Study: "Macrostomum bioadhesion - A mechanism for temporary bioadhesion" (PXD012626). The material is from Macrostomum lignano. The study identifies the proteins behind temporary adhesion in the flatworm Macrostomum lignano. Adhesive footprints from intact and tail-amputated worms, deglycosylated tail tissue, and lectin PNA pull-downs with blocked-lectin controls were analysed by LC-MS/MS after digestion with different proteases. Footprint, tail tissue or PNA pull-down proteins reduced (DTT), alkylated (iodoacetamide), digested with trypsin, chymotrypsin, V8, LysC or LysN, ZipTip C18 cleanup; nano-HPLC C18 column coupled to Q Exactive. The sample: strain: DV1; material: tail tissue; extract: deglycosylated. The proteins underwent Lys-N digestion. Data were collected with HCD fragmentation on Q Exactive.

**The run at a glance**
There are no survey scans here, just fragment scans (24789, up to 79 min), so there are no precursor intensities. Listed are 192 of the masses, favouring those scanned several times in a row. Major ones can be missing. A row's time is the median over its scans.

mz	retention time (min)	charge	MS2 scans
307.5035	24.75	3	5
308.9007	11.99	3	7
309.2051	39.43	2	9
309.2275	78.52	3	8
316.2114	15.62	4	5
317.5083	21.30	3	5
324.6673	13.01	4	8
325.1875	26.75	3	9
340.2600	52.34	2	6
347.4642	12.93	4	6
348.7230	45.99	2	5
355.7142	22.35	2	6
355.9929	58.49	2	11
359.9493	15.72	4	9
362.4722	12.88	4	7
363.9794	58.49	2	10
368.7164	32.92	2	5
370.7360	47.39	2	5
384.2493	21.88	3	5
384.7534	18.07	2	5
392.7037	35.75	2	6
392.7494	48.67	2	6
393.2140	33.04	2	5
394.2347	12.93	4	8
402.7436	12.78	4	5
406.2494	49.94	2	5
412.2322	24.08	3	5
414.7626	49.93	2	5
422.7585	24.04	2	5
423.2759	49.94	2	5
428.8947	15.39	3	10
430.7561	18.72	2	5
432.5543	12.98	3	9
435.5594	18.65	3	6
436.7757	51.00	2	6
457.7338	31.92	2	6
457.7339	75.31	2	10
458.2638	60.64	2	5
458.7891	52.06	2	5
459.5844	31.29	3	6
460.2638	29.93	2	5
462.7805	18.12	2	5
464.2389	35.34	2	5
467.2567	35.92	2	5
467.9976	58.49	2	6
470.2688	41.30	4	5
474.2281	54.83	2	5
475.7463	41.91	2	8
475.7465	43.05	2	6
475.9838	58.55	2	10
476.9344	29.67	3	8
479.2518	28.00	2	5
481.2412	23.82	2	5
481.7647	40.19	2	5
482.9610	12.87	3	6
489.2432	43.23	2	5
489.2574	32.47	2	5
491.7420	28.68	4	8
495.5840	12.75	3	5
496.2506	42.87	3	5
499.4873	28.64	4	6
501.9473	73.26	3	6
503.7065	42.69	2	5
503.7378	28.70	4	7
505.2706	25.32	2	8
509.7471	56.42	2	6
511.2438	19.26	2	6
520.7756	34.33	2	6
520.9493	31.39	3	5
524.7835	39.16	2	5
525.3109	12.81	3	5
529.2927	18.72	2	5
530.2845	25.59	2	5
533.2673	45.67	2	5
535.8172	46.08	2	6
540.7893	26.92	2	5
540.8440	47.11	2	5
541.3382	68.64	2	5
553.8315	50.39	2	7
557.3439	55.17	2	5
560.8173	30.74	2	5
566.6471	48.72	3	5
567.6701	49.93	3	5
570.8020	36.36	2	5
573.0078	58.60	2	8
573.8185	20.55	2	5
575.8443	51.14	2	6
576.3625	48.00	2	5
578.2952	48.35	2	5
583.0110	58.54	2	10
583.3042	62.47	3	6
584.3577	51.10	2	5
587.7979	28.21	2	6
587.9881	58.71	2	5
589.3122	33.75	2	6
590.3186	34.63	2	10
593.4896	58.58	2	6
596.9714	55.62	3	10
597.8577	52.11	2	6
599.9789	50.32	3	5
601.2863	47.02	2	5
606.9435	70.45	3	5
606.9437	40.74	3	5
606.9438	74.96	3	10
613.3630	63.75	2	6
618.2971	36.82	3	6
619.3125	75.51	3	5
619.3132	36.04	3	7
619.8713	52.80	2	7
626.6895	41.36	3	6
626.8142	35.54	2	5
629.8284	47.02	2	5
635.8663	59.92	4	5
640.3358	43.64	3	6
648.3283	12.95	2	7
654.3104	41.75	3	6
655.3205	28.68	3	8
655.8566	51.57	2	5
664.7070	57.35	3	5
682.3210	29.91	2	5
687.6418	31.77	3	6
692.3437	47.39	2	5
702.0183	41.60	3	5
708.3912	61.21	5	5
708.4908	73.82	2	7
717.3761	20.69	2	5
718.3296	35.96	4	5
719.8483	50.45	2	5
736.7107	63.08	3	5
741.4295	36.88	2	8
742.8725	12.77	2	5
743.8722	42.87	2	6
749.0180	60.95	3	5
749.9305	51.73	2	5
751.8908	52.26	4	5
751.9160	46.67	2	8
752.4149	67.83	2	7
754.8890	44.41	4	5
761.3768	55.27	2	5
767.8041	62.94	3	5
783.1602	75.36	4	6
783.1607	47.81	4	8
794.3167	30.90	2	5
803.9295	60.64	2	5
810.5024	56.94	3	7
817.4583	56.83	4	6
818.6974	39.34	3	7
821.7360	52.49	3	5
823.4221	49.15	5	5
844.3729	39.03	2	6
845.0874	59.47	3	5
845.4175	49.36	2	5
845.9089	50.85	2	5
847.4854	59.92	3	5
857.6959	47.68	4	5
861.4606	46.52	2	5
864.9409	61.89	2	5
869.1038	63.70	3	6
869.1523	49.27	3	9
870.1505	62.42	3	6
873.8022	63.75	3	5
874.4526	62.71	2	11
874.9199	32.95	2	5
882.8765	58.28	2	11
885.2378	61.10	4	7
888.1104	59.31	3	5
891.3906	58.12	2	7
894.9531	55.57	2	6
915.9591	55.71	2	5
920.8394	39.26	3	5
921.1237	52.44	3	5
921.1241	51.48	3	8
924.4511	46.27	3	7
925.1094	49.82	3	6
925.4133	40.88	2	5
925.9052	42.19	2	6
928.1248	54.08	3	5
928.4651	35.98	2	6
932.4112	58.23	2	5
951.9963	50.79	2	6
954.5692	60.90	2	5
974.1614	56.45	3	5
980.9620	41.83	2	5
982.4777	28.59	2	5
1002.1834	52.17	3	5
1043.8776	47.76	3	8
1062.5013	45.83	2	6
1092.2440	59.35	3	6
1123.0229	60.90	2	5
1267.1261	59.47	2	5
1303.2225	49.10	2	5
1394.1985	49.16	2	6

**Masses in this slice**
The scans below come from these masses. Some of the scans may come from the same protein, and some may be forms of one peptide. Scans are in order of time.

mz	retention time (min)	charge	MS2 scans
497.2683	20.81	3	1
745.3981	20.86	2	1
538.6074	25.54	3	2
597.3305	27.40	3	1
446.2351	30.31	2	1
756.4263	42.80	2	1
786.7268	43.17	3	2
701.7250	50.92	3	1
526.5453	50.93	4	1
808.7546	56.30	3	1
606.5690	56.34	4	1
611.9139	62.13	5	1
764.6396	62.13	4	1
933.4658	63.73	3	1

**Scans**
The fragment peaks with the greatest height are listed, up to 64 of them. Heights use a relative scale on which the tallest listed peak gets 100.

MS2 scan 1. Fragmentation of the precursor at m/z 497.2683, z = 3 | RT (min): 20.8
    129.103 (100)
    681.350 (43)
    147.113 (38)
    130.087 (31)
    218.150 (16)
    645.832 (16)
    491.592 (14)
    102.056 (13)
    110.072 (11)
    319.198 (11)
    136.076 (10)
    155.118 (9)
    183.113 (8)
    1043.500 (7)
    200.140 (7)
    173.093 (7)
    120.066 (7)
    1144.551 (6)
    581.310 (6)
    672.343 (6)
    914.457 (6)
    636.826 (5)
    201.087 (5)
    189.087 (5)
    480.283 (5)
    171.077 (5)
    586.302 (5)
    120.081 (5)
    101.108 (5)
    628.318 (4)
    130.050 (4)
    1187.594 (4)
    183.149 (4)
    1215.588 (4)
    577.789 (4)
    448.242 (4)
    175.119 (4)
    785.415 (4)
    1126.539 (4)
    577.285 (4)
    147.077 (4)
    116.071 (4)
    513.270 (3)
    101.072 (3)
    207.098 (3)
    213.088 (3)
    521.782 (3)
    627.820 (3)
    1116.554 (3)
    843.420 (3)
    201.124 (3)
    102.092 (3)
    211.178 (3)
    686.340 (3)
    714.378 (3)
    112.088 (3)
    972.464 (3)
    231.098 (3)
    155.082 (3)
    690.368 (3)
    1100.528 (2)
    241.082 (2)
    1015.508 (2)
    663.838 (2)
Proposed peptide: KAESDRIIEETAK
Confidence: near certain, 99%
Could also be: nothing close
Fragment assignments: 101.108 is a1, 102.056 is imm. E, 112.088 is imm. R-NH3, 129.103 is y1-H2O, 130.087 is y1-NH3, 147.113 is y1, 155.082 is int(TA-H2O), 173.093 is int(TA), 183.113 is b2-NH3, 200.140 is b2, 201.087 is int(AE), 201.124 is y2-NH3, 213.088 is int(ET-H2O), 218.150 is y2, 231.098 is int(ET), 319.198 is y3, 448.242 is y4, 480.283 is y8(2+), 491.592 is prec-NH3(3+), 513.270 is b9-NH3(2+), 521.782 is b9(2+), 577.285 is y5, 577.789 is b10-NH3(2+), 581.310 is y10(2+), 586.302 is b10(2+), 627.820 is b11-H2O(2+), 628.318 is b11-NH3(2+), 636.826 is b11(2+), 645.832 is y11(2+), 663.838 is b12-NH3(2+), 672.343 is b12(2+), 681.350 is y12(2+), 690.368 is y6

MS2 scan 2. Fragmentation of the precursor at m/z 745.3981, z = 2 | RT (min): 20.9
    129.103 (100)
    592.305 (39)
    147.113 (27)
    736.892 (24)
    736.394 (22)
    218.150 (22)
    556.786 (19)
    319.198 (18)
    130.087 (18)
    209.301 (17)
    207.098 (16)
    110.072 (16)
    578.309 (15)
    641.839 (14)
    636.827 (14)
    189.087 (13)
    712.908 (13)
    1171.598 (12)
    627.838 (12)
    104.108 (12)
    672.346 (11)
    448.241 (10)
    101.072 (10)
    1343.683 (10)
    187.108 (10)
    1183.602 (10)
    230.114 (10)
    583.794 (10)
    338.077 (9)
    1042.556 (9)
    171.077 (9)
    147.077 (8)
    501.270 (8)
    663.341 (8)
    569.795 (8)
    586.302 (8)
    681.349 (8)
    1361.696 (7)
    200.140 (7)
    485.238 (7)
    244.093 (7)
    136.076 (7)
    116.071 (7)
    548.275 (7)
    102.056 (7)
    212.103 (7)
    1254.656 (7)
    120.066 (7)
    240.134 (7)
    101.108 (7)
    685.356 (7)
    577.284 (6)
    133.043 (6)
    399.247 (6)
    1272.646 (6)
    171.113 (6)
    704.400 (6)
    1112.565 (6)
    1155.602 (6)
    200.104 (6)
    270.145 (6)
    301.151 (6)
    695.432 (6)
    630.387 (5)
The same neutral mass as scan 1, in a different charge state and at about the same time. The peaks in common include scan 1's b11(2+), b12(2+), y1, y2, y3, y4, y5 and y12(2+).
Proposed peptide: KAESDRIIEETAK
Confidence: near certain, 99%
Could also be: nothing close
Fragment assignments: 101.108 is a1, 102.056 is imm. E, 129.103 is y1-H2O, 130.087 is y1-NH3, 147.113 is y1, 200.140 is b2, 218.150 is y2, 319.198 is y3, 448.241 is y4, 577.284 is y5, 586.302 is b10(2+), 636.827 is b11(2+), 663.341 is b12-H2O(2+), 672.346 is b12(2+), 681.349 is y12(2+), 736.394 is prec-H2O(2+), 736.892 is prec-NH3(2+), 1042.556 is b9, 1171.598 is b10, 1272.646 is b11, 1343.683 is b12, 1361.696 is y12

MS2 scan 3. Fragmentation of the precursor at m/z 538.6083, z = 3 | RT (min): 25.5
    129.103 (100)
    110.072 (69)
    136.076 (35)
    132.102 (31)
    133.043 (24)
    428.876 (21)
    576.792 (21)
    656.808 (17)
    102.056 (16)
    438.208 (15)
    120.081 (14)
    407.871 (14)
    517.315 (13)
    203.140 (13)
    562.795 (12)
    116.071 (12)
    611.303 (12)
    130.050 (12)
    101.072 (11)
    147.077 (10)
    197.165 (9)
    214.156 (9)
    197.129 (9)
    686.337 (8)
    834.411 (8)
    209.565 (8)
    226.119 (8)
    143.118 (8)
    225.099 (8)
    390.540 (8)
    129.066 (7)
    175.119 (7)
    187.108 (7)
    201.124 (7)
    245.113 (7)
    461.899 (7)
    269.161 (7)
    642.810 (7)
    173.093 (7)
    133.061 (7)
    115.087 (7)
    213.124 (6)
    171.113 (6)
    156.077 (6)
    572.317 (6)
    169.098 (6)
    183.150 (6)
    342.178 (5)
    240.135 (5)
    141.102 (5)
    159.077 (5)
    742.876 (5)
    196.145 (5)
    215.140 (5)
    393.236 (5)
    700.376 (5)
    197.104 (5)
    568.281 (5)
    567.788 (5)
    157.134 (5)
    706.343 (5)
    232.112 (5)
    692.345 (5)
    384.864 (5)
Proposed peptide: KRSAEQLDSHC(cam)VAL
Confidence: near certain, 99%
Could also be: nothing close
Fragment assignments: 101.072 is imm. Q, 102.056 is imm. E, 110.072 is imm. H, 132.102 is y1, 133.043 is imm. C(cam), 203.140 is y2, 342.178 is b6-NH3(2+), 567.788 is b10-H2O(2+), 568.281 is b10-NH3(2+), 572.317 is b5, 576.792 is b10(2+), 656.808 is b11(2+), 686.337 is y6, 700.376 is b6, 706.343 is b12(2+)

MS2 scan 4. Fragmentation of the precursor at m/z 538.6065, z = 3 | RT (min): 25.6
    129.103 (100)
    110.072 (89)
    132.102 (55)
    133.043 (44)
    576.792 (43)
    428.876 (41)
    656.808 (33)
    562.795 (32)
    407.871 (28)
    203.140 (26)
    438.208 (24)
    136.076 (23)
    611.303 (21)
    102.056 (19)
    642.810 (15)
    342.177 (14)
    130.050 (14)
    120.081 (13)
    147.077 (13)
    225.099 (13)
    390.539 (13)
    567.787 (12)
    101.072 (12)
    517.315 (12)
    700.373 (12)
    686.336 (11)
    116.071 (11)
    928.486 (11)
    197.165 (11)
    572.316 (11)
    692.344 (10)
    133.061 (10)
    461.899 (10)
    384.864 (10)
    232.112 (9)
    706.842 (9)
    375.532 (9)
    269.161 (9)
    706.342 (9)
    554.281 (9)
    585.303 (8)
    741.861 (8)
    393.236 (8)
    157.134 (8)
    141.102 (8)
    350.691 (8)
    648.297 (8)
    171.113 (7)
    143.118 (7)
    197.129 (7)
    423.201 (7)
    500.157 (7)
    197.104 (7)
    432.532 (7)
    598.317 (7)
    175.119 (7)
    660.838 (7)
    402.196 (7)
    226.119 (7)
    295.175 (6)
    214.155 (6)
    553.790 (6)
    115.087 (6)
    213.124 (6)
Same precursor as scan 3 and at about the same time. Shared peaks include scan 3's b5, b6, b10(2+), b11(2+), b12(2+), y1, y2 and y6.
Proposed peptide: KRSAEQLDSHC(cam)VAL
Confidence: near certain, 99%
Could also be: nothing close
Fragment assignments: 101.072 is imm. Q, 102.056 is imm. E, 110.072 is imm. H, 132.102 is y1, 133.043 is imm. C(cam), 203.140 is y2, 342.177 is b6-NH3(2+), 350.691 is b6(2+), 500.157 is int(DSHC(cam)), 567.787 is b10-H2O(2+), 572.316 is b5, 576.792 is b10(2+), 648.297 is b11-NH3(2+), 656.808 is b11(2+), 686.336 is y6, 700.373 is b6, 706.342 is b12(2+), 706.842 is b12(2+) 13C, 741.861 is b13(2+), 928.486 is b8

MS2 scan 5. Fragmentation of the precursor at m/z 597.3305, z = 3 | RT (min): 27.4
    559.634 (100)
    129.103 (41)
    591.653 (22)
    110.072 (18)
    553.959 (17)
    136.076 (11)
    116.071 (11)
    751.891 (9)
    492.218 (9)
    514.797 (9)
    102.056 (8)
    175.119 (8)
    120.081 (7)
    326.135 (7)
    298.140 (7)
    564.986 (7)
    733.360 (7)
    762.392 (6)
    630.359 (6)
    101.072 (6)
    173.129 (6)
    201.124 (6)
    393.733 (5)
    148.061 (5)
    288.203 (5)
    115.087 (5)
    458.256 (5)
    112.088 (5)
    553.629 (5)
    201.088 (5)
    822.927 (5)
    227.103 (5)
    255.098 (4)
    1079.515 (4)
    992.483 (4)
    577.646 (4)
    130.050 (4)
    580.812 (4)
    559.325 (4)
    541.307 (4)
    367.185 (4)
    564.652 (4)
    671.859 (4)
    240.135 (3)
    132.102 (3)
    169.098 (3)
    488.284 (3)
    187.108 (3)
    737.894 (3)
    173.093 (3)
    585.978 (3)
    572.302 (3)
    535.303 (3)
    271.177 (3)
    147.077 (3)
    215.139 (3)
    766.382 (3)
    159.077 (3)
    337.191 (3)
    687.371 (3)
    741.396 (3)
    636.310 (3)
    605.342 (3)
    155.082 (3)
Proposed peptide: KYRNAELERAAAERL
Confidence: near certain, 99%
Could also be: nothing close
Fragment assignments: 102.056 is imm. E, 112.088 is imm. R-NH3, 132.102 is y1, 136.076 is imm. Y, 271.177 is y2-NH3, 288.203 is y2, 393.733 is y7(2+), 458.256 is y8(2+), 488.284 is y4, 514.797 is y9(2+), 541.307 is y5-H2O, 559.325 is y5, 572.302 is b9-NH3(2+), 580.812 is b9(2+), 591.653 is prec-NH3(3+), 630.359 is y6, 671.859 is y12(2+), 687.371 is b12(2+), 741.396 is y13-NH3(2+), 751.891 is b13(2+), 762.392 is b6, 822.927 is y14-NH3(2+)

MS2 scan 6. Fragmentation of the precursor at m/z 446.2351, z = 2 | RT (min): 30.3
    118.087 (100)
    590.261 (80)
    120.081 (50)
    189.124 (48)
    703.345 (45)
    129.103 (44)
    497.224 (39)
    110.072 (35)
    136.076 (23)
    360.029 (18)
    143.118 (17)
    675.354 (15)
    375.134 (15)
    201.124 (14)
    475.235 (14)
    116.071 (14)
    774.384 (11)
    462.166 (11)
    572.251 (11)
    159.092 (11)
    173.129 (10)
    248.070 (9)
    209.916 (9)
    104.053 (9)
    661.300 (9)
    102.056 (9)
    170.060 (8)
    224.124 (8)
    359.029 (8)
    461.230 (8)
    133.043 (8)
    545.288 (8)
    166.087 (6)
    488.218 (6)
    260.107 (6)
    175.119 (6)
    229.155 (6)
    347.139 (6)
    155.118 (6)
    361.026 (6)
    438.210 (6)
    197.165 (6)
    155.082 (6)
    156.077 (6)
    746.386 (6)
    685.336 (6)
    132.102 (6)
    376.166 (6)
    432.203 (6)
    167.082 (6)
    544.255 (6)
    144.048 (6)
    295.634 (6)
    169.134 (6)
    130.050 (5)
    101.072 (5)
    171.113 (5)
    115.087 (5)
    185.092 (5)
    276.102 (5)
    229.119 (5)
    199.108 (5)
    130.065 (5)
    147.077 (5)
Proposed peptide: KSC(cam)VDIAV
Confidence: near certain, 99%
Could also be: nothing close
Fragment assignments: 118.087 is y1, 133.043 is imm. C(cam), 171.113 is y2-H2O, 189.124 is y2, 199.108 is b2-NH3, 229.119 is b4-H2O(2+), 295.634 is b5(2+), 347.139 is int(SC(cam)V), 375.134 is int(C(cam)VD), 376.166 is b3, 462.166 is int(SC(cam)VD), 475.235 is b4, 488.218 is int(C(cam)VDI), 572.251 is b5-H2O, 590.261 is b5, 675.354 is a6, 685.336 is b6-H2O, 703.345 is b6, 746.386 is a7, 774.384 is b7

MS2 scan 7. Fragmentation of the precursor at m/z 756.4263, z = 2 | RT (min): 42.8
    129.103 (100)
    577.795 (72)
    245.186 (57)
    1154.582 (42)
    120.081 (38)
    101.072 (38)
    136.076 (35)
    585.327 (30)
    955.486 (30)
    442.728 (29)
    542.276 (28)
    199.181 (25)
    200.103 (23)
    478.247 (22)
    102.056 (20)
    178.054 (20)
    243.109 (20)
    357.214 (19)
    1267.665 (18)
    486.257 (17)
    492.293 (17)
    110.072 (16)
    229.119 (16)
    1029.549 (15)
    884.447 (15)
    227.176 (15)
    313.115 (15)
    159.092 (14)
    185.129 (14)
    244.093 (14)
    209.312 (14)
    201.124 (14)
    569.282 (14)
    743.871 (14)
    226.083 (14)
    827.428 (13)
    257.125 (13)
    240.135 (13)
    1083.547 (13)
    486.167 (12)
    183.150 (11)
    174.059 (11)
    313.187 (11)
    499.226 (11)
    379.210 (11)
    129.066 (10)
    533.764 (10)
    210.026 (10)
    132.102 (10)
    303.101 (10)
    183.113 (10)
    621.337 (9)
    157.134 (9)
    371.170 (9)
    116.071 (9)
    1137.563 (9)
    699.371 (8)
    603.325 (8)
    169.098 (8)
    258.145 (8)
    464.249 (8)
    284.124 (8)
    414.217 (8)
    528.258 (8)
Proposed peptide: KEVEVNQGAQALLL
Confidence: near certain, 99%
Could also be: nothing close
Fragment assignments: 101.072 is imm. Q, 102.056 is imm. E, 129.066 is int(GA), 132.102 is y1, 157.134 is int(AL-CO), 185.129 is int(AL), 200.103 is int(AQ), 201.124 is int(EV-CO), 227.176 is y2-H2O, 229.119 is int(EV), 240.135 is b2-H2O, 243.109 is int(NQ), 245.186 is y2, 257.125 is int(QGA), 258.145 is b2, 313.187 is int(QAL), 357.214 is b3, 371.170 is int(NQGA), 414.217 is b7(2+), 442.728 is b8(2+), 478.247 is b9(2+), 486.257 is b4, 533.764 is b10-NH3(2+), 542.276 is b10(2+), 569.282 is b11-NH3(2+), 577.795 is b11(2+), 585.327 is b5, 699.371 is b6, 827.428 is b7, 884.447 is b8, 955.486 is b9, 1083.547 is b10, 1137.563 is b11-NH3, 1154.582 is b11, 1267.665 is b12

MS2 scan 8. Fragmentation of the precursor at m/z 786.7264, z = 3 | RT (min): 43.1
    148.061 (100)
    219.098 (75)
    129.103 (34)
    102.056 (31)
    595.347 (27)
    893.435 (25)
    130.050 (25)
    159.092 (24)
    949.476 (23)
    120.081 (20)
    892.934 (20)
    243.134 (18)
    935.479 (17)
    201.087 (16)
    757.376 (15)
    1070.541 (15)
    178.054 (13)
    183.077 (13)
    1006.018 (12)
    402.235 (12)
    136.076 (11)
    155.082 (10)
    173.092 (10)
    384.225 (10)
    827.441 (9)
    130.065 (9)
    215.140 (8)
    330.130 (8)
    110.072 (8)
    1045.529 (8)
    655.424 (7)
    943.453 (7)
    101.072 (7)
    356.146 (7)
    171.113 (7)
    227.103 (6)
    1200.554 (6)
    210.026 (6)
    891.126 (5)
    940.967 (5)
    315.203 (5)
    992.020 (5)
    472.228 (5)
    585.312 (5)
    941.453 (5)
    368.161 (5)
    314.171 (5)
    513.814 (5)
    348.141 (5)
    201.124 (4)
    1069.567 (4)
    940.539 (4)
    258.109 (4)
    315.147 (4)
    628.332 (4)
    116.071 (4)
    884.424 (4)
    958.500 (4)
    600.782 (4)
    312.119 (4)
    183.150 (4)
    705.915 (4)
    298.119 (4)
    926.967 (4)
Proposed peptide: KSVSPEEWQELSNRNILEAE
Confidence: near certain, 99%
Could also be: nothing close
Fragment assignments: 101.072 is imm. Q, 102.056 is imm. E, 130.050 is y1-H2O, 148.061 is y1, 159.092 is imm. W, 201.087 is y2-H2O, 201.124 is int(LS), 215.140 is int(EL-CO), 219.098 is y2, 227.103 is int(PE), 243.134 is int(EL), 258.109 is int(QE), 314.171 is int(LEA), 315.147 is int(WQ), 315.203 is b3, 330.130 is y3-H2O, 348.141 is y3, 356.146 is int(PEE), 384.225 is b4-H2O, 402.235 is b4, 472.228 is b8(2+), 600.782 is b10(2+), 628.332 is b6, 757.376 is b7, 884.424 is b15-NH3(2+), 892.934 is b15(2+), 893.435 is b15(2+) 13C, 940.967 is b16-NH3(2+), 943.453 is b8, 949.476 is b16(2+), 958.500 is y8, 1006.018 is b17(2+), 1045.529 is y9, 1070.541 is b18(2+), 1200.554 is b10

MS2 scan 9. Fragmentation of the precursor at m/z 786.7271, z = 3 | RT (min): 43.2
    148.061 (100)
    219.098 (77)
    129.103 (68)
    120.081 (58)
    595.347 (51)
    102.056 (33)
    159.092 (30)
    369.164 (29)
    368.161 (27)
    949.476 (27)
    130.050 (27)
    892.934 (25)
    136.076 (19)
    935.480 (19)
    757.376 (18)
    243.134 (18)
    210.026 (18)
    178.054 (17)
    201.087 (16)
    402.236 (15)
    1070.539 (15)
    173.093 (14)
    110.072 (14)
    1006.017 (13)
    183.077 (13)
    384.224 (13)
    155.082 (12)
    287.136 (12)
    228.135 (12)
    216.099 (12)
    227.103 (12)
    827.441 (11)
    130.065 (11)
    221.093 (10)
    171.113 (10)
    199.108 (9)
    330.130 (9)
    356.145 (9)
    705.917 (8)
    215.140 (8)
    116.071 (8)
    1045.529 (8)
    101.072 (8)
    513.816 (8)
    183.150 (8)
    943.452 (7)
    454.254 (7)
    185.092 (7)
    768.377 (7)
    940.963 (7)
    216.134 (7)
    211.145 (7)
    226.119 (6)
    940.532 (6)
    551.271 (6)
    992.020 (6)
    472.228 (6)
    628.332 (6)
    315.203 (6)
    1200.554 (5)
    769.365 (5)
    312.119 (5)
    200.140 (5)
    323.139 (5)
The same precursor as scan 8 and at about the same time. Recurring here: scan 8's b10, b15(2+), b16(2+), b17(2+), b18(2+), y1, y2 and y9.
Proposed peptide: KSVSPEEWQELSNRNILEAE
Confidence: near certain, 99%
Could also be: nothing close
Fragment assignments: 101.072 is imm. Q, 102.056 is imm. E, 130.050 is y1-H2O, 148.061 is y1, 159.092 is imm. W, 185.092 is int(SP), 199.108 is b2-NH3, 200.140 is int(NI-CO), 201.087 is y2-H2O, 215.140 is int(EL-CO), 216.134 is b2, 219.098 is y2, 227.103 is int(PE), 228.135 is int(NI), 243.134 is int(EL), 315.203 is b3, 330.130 is y3-H2O, 356.145 is int(PEE), 384.224 is b4-H2O, 402.236 is b4, 472.228 is b8(2+), 628.332 is b6, 757.376 is b7, 892.934 is b15(2+), 940.963 is b16-NH3(2+), 943.452 is b8, 949.476 is b16(2+), 1006.017 is b17(2+), 1045.529 is y9, 1070.539 is b18(2+), 1200.554 is b10

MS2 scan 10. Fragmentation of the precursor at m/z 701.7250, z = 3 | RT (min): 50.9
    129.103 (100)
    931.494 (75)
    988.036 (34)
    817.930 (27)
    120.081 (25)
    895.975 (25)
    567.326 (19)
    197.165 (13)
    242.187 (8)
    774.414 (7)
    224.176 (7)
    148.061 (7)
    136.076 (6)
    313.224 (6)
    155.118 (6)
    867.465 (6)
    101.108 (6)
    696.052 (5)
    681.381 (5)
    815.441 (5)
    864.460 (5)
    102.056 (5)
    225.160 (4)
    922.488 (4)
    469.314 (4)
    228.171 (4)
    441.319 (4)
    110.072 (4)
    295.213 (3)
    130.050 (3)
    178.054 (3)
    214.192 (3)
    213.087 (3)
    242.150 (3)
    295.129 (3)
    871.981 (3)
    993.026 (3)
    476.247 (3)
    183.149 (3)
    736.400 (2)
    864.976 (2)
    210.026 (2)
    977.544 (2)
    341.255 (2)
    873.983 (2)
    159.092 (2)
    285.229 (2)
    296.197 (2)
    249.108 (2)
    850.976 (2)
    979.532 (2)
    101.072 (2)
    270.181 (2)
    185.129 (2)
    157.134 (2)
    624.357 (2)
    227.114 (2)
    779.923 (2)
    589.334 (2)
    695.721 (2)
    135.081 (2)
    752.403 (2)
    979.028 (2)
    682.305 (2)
Proposed peptide: KLAGVSGEIDRLGAFISRVD
Confidence: near certain, 99%
Could also be: nothing close
Fragment assignments: 101.108 is a1, 102.056 is imm. E, 120.081 is imm. F, 157.134 is int(LA-CO), 185.129 is int(LA), 214.192 is a2, 224.176 is b2-H2O, 225.160 is b2-NH3, 242.150 is int(LAG), 242.187 is b2, 285.229 is a3, 295.213 is b3-H2O, 296.197 is b3-NH3, 313.224 is b3, 441.319 is a5, 469.314 is b5, 476.247 is y4, 567.326 is y10(2+), 589.334 is y5, 681.381 is y12(2+), 695.721 is prec-H2O(3+), 696.052 is prec-NH3(3+), 736.400 is y6, 774.414 is y14(2+), 817.930 is y15(2+), 864.460 is y8, 867.465 is y16(2+), 895.975 is y17(2+), 922.488 is y18-H2O(2+), 931.494 is y18(2+), 977.544 is y9, 979.028 is y19-H2O(2+), 979.532 is y19-NH3(2+), 988.036 is y19(2+)

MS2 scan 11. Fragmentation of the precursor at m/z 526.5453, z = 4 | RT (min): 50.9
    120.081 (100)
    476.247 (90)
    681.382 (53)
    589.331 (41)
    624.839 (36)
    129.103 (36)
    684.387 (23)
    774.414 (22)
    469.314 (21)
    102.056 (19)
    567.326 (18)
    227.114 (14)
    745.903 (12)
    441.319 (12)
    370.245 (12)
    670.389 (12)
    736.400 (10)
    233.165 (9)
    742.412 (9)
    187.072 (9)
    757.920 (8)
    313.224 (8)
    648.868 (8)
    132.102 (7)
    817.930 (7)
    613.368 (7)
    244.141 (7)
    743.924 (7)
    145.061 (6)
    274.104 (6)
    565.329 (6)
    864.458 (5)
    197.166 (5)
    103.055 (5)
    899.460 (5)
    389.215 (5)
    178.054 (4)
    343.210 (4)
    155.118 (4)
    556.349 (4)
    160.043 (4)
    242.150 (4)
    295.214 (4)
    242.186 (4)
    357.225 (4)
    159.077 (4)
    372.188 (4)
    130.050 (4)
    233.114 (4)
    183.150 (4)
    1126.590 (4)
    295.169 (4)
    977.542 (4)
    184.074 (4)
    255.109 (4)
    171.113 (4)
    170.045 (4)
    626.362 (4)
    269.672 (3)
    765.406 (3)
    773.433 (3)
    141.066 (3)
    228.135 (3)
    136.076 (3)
Same neutral mass as scan 10, in a different charge state and at about the same time. Shared peaks include scan 10's y5, y6, y8, y9, y10(2+), y12(2+), y14(2+) and y15(2+).
Proposed peptide: KLAGVSGEIDRLGAFISRVD
Confidence: near certain, 99%
Could also be: nothing close
Fragment assignments: 102.056 is imm. E, 120.081 is imm. F, 145.061 is int(SG), 159.077 is int(GE-CO), 171.113 is int(LG), 187.072 is int(GE), 228.135 is int(AGV), 233.114 is y2, 242.150 is int(LAG), 242.186 is b2, 244.141 is int(SR), 269.672 is b6-H2O(2+), 274.104 is int(SGE), 295.169 is y5(2+), 295.214 is b3-H2O, 313.224 is b3, 343.210 is int(SRV), 357.225 is int(ISR), 370.245 is b4, 372.188 is y3-NH3, 389.215 is y3, 441.319 is a5, 469.314 is b5, 476.247 is y4, 556.349 is b6, 567.326 is y10(2+), 589.331 is y5, 613.368 is b7, 624.839 is y11(2+), 648.868 is b13(2+), 681.382 is y12(2+), 684.387 is b14(2+), 736.400 is y6, 742.412 is b8, 745.903 is y13(2+), 757.920 is b15(2+), 765.406 is y14-H2O(2+), 774.414 is y14(2+), 817.930 is y15(2+), 864.458 is y8, 977.542 is y9

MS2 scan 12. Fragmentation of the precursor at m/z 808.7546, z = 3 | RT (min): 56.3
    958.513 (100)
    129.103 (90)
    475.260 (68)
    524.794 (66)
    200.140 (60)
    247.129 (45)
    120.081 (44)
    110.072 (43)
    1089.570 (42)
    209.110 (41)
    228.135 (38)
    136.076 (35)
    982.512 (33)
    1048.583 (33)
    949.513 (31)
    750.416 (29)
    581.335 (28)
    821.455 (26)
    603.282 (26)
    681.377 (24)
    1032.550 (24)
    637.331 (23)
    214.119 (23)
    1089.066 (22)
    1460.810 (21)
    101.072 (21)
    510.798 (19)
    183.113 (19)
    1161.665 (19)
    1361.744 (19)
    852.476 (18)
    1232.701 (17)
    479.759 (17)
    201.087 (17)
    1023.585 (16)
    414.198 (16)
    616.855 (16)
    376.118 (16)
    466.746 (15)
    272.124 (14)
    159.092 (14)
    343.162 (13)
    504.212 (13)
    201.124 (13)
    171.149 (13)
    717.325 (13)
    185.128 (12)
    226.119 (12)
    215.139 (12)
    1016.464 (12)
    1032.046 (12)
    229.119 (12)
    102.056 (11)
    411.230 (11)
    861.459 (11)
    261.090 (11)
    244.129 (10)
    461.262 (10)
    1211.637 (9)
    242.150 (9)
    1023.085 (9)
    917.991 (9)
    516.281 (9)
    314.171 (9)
Proposed peptide: KLEEHLAQVLAEVKDMEVNID selected as M+1
Confidence: likely, 80%
Could also be: KLEEHLAQVLAEVKDMEVN(deam)ID (long shot, 20%)
Either deamidation, or the instrument picked a heavier isotope.
Fragment assignments for the first candidate: 101.072 is imm. Q, 102.056 is imm. E, 110.072 is imm. H, 185.128 is int(LA), 200.140 is int(QV-CO), 201.087 is int(AE), 214.119 is int(VN), 228.135 is int(QV), 229.119 is y2-H2O, 244.129 is int(KD), 247.129 is y2, 261.090 is int(ME), 314.171 is int(LAE), 343.162 is y3-H2O, 376.118 is int(DME), 411.230 is b7(2+), 466.746 is b8-NH3(2+), 475.260 is b8(2+), 504.212 is int(KDME), 516.281 is b9-NH3(2+), 524.794 is b9(2+), 581.335 is b10(2+), 616.855 is b11(2+), 637.331 is b5, 681.377 is b12(2+), 750.416 is b6, 821.455 is b7, 852.476 is b15(2+), 917.991 is b16(2+), 949.513 is b8, 982.512 is b17(2+), 1032.046 is b18(2+), 1032.550 is b18(2+) 13C, 1048.583 is b9, 1089.066 is b19(2+), 1089.570 is b19(2+) 13C, 1161.665 is b10, 1232.701 is b11, 1361.744 is b12, 1460.810 is b13

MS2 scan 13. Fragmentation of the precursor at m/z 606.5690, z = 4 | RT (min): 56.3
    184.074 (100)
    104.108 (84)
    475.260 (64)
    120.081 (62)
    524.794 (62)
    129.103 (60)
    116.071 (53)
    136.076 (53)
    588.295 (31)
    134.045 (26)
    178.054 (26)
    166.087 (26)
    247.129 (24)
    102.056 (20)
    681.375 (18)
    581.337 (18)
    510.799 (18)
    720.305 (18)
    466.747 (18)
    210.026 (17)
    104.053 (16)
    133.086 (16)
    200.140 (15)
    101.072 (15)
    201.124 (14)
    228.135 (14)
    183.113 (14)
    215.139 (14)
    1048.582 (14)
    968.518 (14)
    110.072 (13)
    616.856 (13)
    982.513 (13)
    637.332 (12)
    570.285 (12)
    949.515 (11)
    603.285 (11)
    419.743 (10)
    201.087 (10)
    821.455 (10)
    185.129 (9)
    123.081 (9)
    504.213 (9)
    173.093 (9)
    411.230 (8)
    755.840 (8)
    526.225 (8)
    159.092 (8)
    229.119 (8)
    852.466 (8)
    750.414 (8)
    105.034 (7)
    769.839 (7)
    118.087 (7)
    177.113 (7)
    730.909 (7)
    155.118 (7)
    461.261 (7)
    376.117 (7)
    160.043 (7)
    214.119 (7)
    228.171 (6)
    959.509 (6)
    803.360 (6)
Proposed peptide: KLEEHLAQVLAEVKDMEVNID
Confidence: near certain, 99%
Could also be: nothing close
Fragment assignments: 101.072 is imm. Q, 102.056 is imm. E, 104.053 is imm. M, 110.072 is imm. H, 134.045 is y1, 177.113 is b3-H2O(2+), 229.119 is y2-H2O, 247.129 is y2, 376.117 is int(DME), 411.230 is b7(2+), 466.747 is b8-NH3(2+), 475.260 is b8(2+), 504.213 is int(KDME), 524.794 is b9(2+), 581.337 is b10(2+), 616.856 is b11(2+), 637.332 is b5, 681.375 is b12(2+), 730.909 is b13(2+), 750.414 is b6, 821.455 is b7, 852.466 is b15(2+), 949.515 is b8, 982.513 is b17(2+), 1048.582 is b9

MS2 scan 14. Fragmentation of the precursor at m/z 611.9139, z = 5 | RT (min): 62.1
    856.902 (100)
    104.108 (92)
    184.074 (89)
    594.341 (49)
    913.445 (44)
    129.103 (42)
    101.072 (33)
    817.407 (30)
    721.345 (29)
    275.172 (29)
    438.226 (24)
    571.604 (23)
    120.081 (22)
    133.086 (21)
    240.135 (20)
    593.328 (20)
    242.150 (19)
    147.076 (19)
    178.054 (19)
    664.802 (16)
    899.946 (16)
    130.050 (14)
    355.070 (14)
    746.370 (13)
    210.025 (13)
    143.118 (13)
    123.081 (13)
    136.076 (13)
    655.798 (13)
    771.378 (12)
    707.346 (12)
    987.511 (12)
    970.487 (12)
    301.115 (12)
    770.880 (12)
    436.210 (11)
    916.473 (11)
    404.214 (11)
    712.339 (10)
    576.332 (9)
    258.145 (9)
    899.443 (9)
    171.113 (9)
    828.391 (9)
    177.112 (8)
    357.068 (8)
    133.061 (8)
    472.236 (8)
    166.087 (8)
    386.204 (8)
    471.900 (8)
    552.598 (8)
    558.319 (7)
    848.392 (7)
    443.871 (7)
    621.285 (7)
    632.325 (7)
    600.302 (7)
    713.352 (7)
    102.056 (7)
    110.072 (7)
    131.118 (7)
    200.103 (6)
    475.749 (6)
Proposed peptide: KQRQNSAHMC(cam)SIVDGILQAVANDLEKQ selected as M+2
Confidence: near certain, 99%
Could also be: nothing close
Fragment assignments: 101.072 is imm. Q, 102.056 is imm. E, 110.072 is imm. H, 120.081 is b2-H2O(2+), 130.050 is y1-NH3, 143.118 is int(GI-CO), 147.076 is y1, 171.113 is int(GI), 200.103 is int(QA), 240.135 is b2-NH3, 242.150 is int(LQ), 258.145 is y2-NH3, 275.172 is y2, 301.115 is int(AND), 386.204 is y3-H2O, 404.214 is y3, 475.749 is b8(2+), 552.598 is b14(3+), 571.604 is b15(3+), 621.285 is b10(2+), 632.325 is y5, 655.798 is b11-H2O(2+), 664.802 is b11(2+), 712.339 is b12-H2O(2+), 713.352 is b19(3+), 721.345 is b12(2+), 746.370 is y6, 770.880 is b13(2+), 771.378 is y21(3+), 817.407 is y7, 828.391 is b14(2+), 848.392 is b15-NH3(2+), 856.902 is b15(2+), 899.443 is y8-NH3, 913.445 is b16(2+), 916.473 is y8, 970.487 is y9-NH3, 987.511 is y9

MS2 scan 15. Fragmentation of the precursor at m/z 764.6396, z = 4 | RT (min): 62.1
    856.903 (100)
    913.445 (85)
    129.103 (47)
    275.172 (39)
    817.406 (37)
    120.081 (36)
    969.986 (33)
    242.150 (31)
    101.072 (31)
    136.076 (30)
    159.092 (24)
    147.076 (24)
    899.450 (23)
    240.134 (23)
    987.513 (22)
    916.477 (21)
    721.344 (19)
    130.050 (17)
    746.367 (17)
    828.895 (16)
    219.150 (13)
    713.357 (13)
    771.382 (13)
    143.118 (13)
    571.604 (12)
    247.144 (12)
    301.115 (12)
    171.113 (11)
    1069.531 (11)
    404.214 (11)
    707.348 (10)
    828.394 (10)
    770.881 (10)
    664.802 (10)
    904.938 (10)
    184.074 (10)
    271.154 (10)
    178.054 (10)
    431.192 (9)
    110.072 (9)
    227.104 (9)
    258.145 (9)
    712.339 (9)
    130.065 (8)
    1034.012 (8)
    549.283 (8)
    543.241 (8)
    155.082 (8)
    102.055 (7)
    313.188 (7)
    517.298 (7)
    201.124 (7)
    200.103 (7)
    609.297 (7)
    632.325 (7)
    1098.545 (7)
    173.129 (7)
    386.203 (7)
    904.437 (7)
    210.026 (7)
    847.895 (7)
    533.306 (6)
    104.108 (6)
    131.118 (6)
Proposed peptide: KQRQNSAHMC(cam)SIVDGILQAVANDLEKQ selected as M+2
Confidence: near certain, 99%
Could also be: nothing close
Fragment assignments: 101.072 is imm. Q, 102.055 is imm. E, 110.072 is imm. H, 130.050 is y1-NH3, 143.118 is int(GI-CO), 147.076 is y1, 171.113 is int(GI), 173.129 is int(SI-CO), 200.103 is int(QA), 201.124 is int(SI), 240.134 is b2-NH3, 242.150 is int(LQ), 258.145 is y2-NH3, 275.172 is y2, 301.115 is int(AND), 313.188 is int(LQA), 386.203 is y3-H2O, 404.214 is y3, 517.298 is y4, 549.283 is y10-H2O(2+), 571.604 is b15(3+), 609.297 is b16(3+), 632.325 is y5, 664.802 is b11(2+), 712.339 is b12-H2O(2+), 713.357 is b19(3+), 721.344 is b12(2+), 746.367 is y6, 770.881 is b13(2+), 771.382 is y21(3+), 817.406 is y7, 828.394 is b14(2+), 828.895 is b14(2+) 13C, 847.895 is b15-H2O(2+), 856.903 is b15(2+), 899.450 is y8-NH3, 904.437 is b16-H2O(2+), 904.938 is b16-NH3(2+), 913.445 is b16(2+), 916.477 is y8, 969.986 is b17(2+), 987.513 is y9, 1034.012 is b18(2+), 1069.531 is b19(2+), 1098.545 is y10-NH3

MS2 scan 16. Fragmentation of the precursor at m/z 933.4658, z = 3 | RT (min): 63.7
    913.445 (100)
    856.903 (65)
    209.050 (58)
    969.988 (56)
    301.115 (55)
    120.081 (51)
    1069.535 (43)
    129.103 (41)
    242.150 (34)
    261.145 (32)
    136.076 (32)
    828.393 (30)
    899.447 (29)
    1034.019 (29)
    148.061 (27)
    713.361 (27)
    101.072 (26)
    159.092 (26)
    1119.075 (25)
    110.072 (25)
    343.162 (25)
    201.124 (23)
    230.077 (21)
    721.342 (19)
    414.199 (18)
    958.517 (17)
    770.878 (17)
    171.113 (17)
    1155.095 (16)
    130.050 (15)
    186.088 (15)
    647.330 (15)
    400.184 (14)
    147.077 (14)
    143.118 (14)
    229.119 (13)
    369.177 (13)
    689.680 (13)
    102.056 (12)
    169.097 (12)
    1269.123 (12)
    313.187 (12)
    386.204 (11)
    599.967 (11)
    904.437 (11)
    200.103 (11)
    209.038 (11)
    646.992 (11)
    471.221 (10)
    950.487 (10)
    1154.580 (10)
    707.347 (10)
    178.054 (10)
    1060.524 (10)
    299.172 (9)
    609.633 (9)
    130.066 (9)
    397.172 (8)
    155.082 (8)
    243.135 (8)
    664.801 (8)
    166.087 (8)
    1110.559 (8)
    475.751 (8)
Proposed peptide: KQRQNSAHMC(cam)SIVDGILQAVANDLE selected as M+1
Confidence: near certain, 99%
Could also be: nothing close
Fragment assignments: 101.072 is imm. Q, 102.056 is imm. E, 110.072 is imm. H, 130.050 is y1-H2O, 143.118 is int(GI-CO), 148.061 is y1, 171.113 is int(GI), 186.088 is int(AN), 200.103 is int(QA), 201.124 is int(SI), 229.119 is int(DL), 230.077 is int(ND), 242.150 is int(LQ), 243.135 is y2-H2O, 261.145 is y2, 299.172 is int(QAV), 301.115 is int(AND), 313.187 is int(LQA), 343.162 is int(NDL), 400.184 is int(VAND), 414.199 is int(ANDL), 475.751 is b8(2+), 664.801 is b11(2+), 721.342 is b12(2+), 770.878 is b13(2+), 828.393 is b14(2+), 856.903 is b15(2+), 904.437 is b16-H2O(2+), 913.445 is b16(2+), 950.487 is b8, 969.988 is b17(2+), 1034.019 is b18(2+), 1060.524 is b19-H2O(2+), 1069.535 is b19(2+), 1110.559 is b20-NH3(2+), 1119.075 is b20(2+), 1154.580 is b21(2+), 1269.123 is b23(2+)

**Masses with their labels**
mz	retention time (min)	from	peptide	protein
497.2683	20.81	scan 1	KAESDRIIEETAK	Tektin (A0A267DYJ2)
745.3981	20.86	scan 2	KAESDRIIEETAK	Tektin (A0A267DYJ2)
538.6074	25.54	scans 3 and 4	KRSAEQLDSHC(cam)VAL	Tektin (A0A267DYJ2)
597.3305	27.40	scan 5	KYRNAELERAAAERL	Tektin (A0A267DYJ2)
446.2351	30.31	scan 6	KSC(cam)VDIAV	Tektin (A0A267DYJ2)
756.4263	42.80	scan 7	KEVEVNQGAQALLL	Tektin (A0A267DYJ2)
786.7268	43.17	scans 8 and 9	KSVSPEEWQELSNRNILEAE	Tektin (A0A267DYJ2)
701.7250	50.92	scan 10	KLAGVSGEIDRLGAFISRVD	Tektin (A0A267DYJ2)
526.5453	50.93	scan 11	KLAGVSGEIDRLGAFISRVD	Tektin (A0A267DYJ2)
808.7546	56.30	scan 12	KLEEHLAQVLAEVKDMEVNID selected as M+1 (uncertain)	Tektin (A0A267DYJ2)
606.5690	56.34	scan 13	KLEEHLAQVLAEVKDMEVNID	Tektin (A0A267DYJ2)
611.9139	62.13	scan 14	KQRQNSAHMC(cam)SIVDGILQAVANDLEKQ selected as M+2	Tektin (A0A267DYJ2)
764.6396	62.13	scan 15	KQRQNSAHMC(cam)SIVDGILQAVANDLEKQ selected as M+2	Tektin (A0A267DYJ2)
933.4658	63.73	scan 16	KQRQNSAHMC(cam)SIVDGILQAVANDLE selected as M+1	Tektin (A0A267DYJ2)

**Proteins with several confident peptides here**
- Scans 1, 2, 3, 4, 5, 6, 7, 8, 9, 10, 11, 12, 13, 14, 15 and 16: 10 peptides of Tektin (BOX15_Mlig028559g3, A0A267DYJ2). These scans cover residues 31-58, 88-107, 146-159, 186-199, 218-272 and 285-305 of its 410 residues.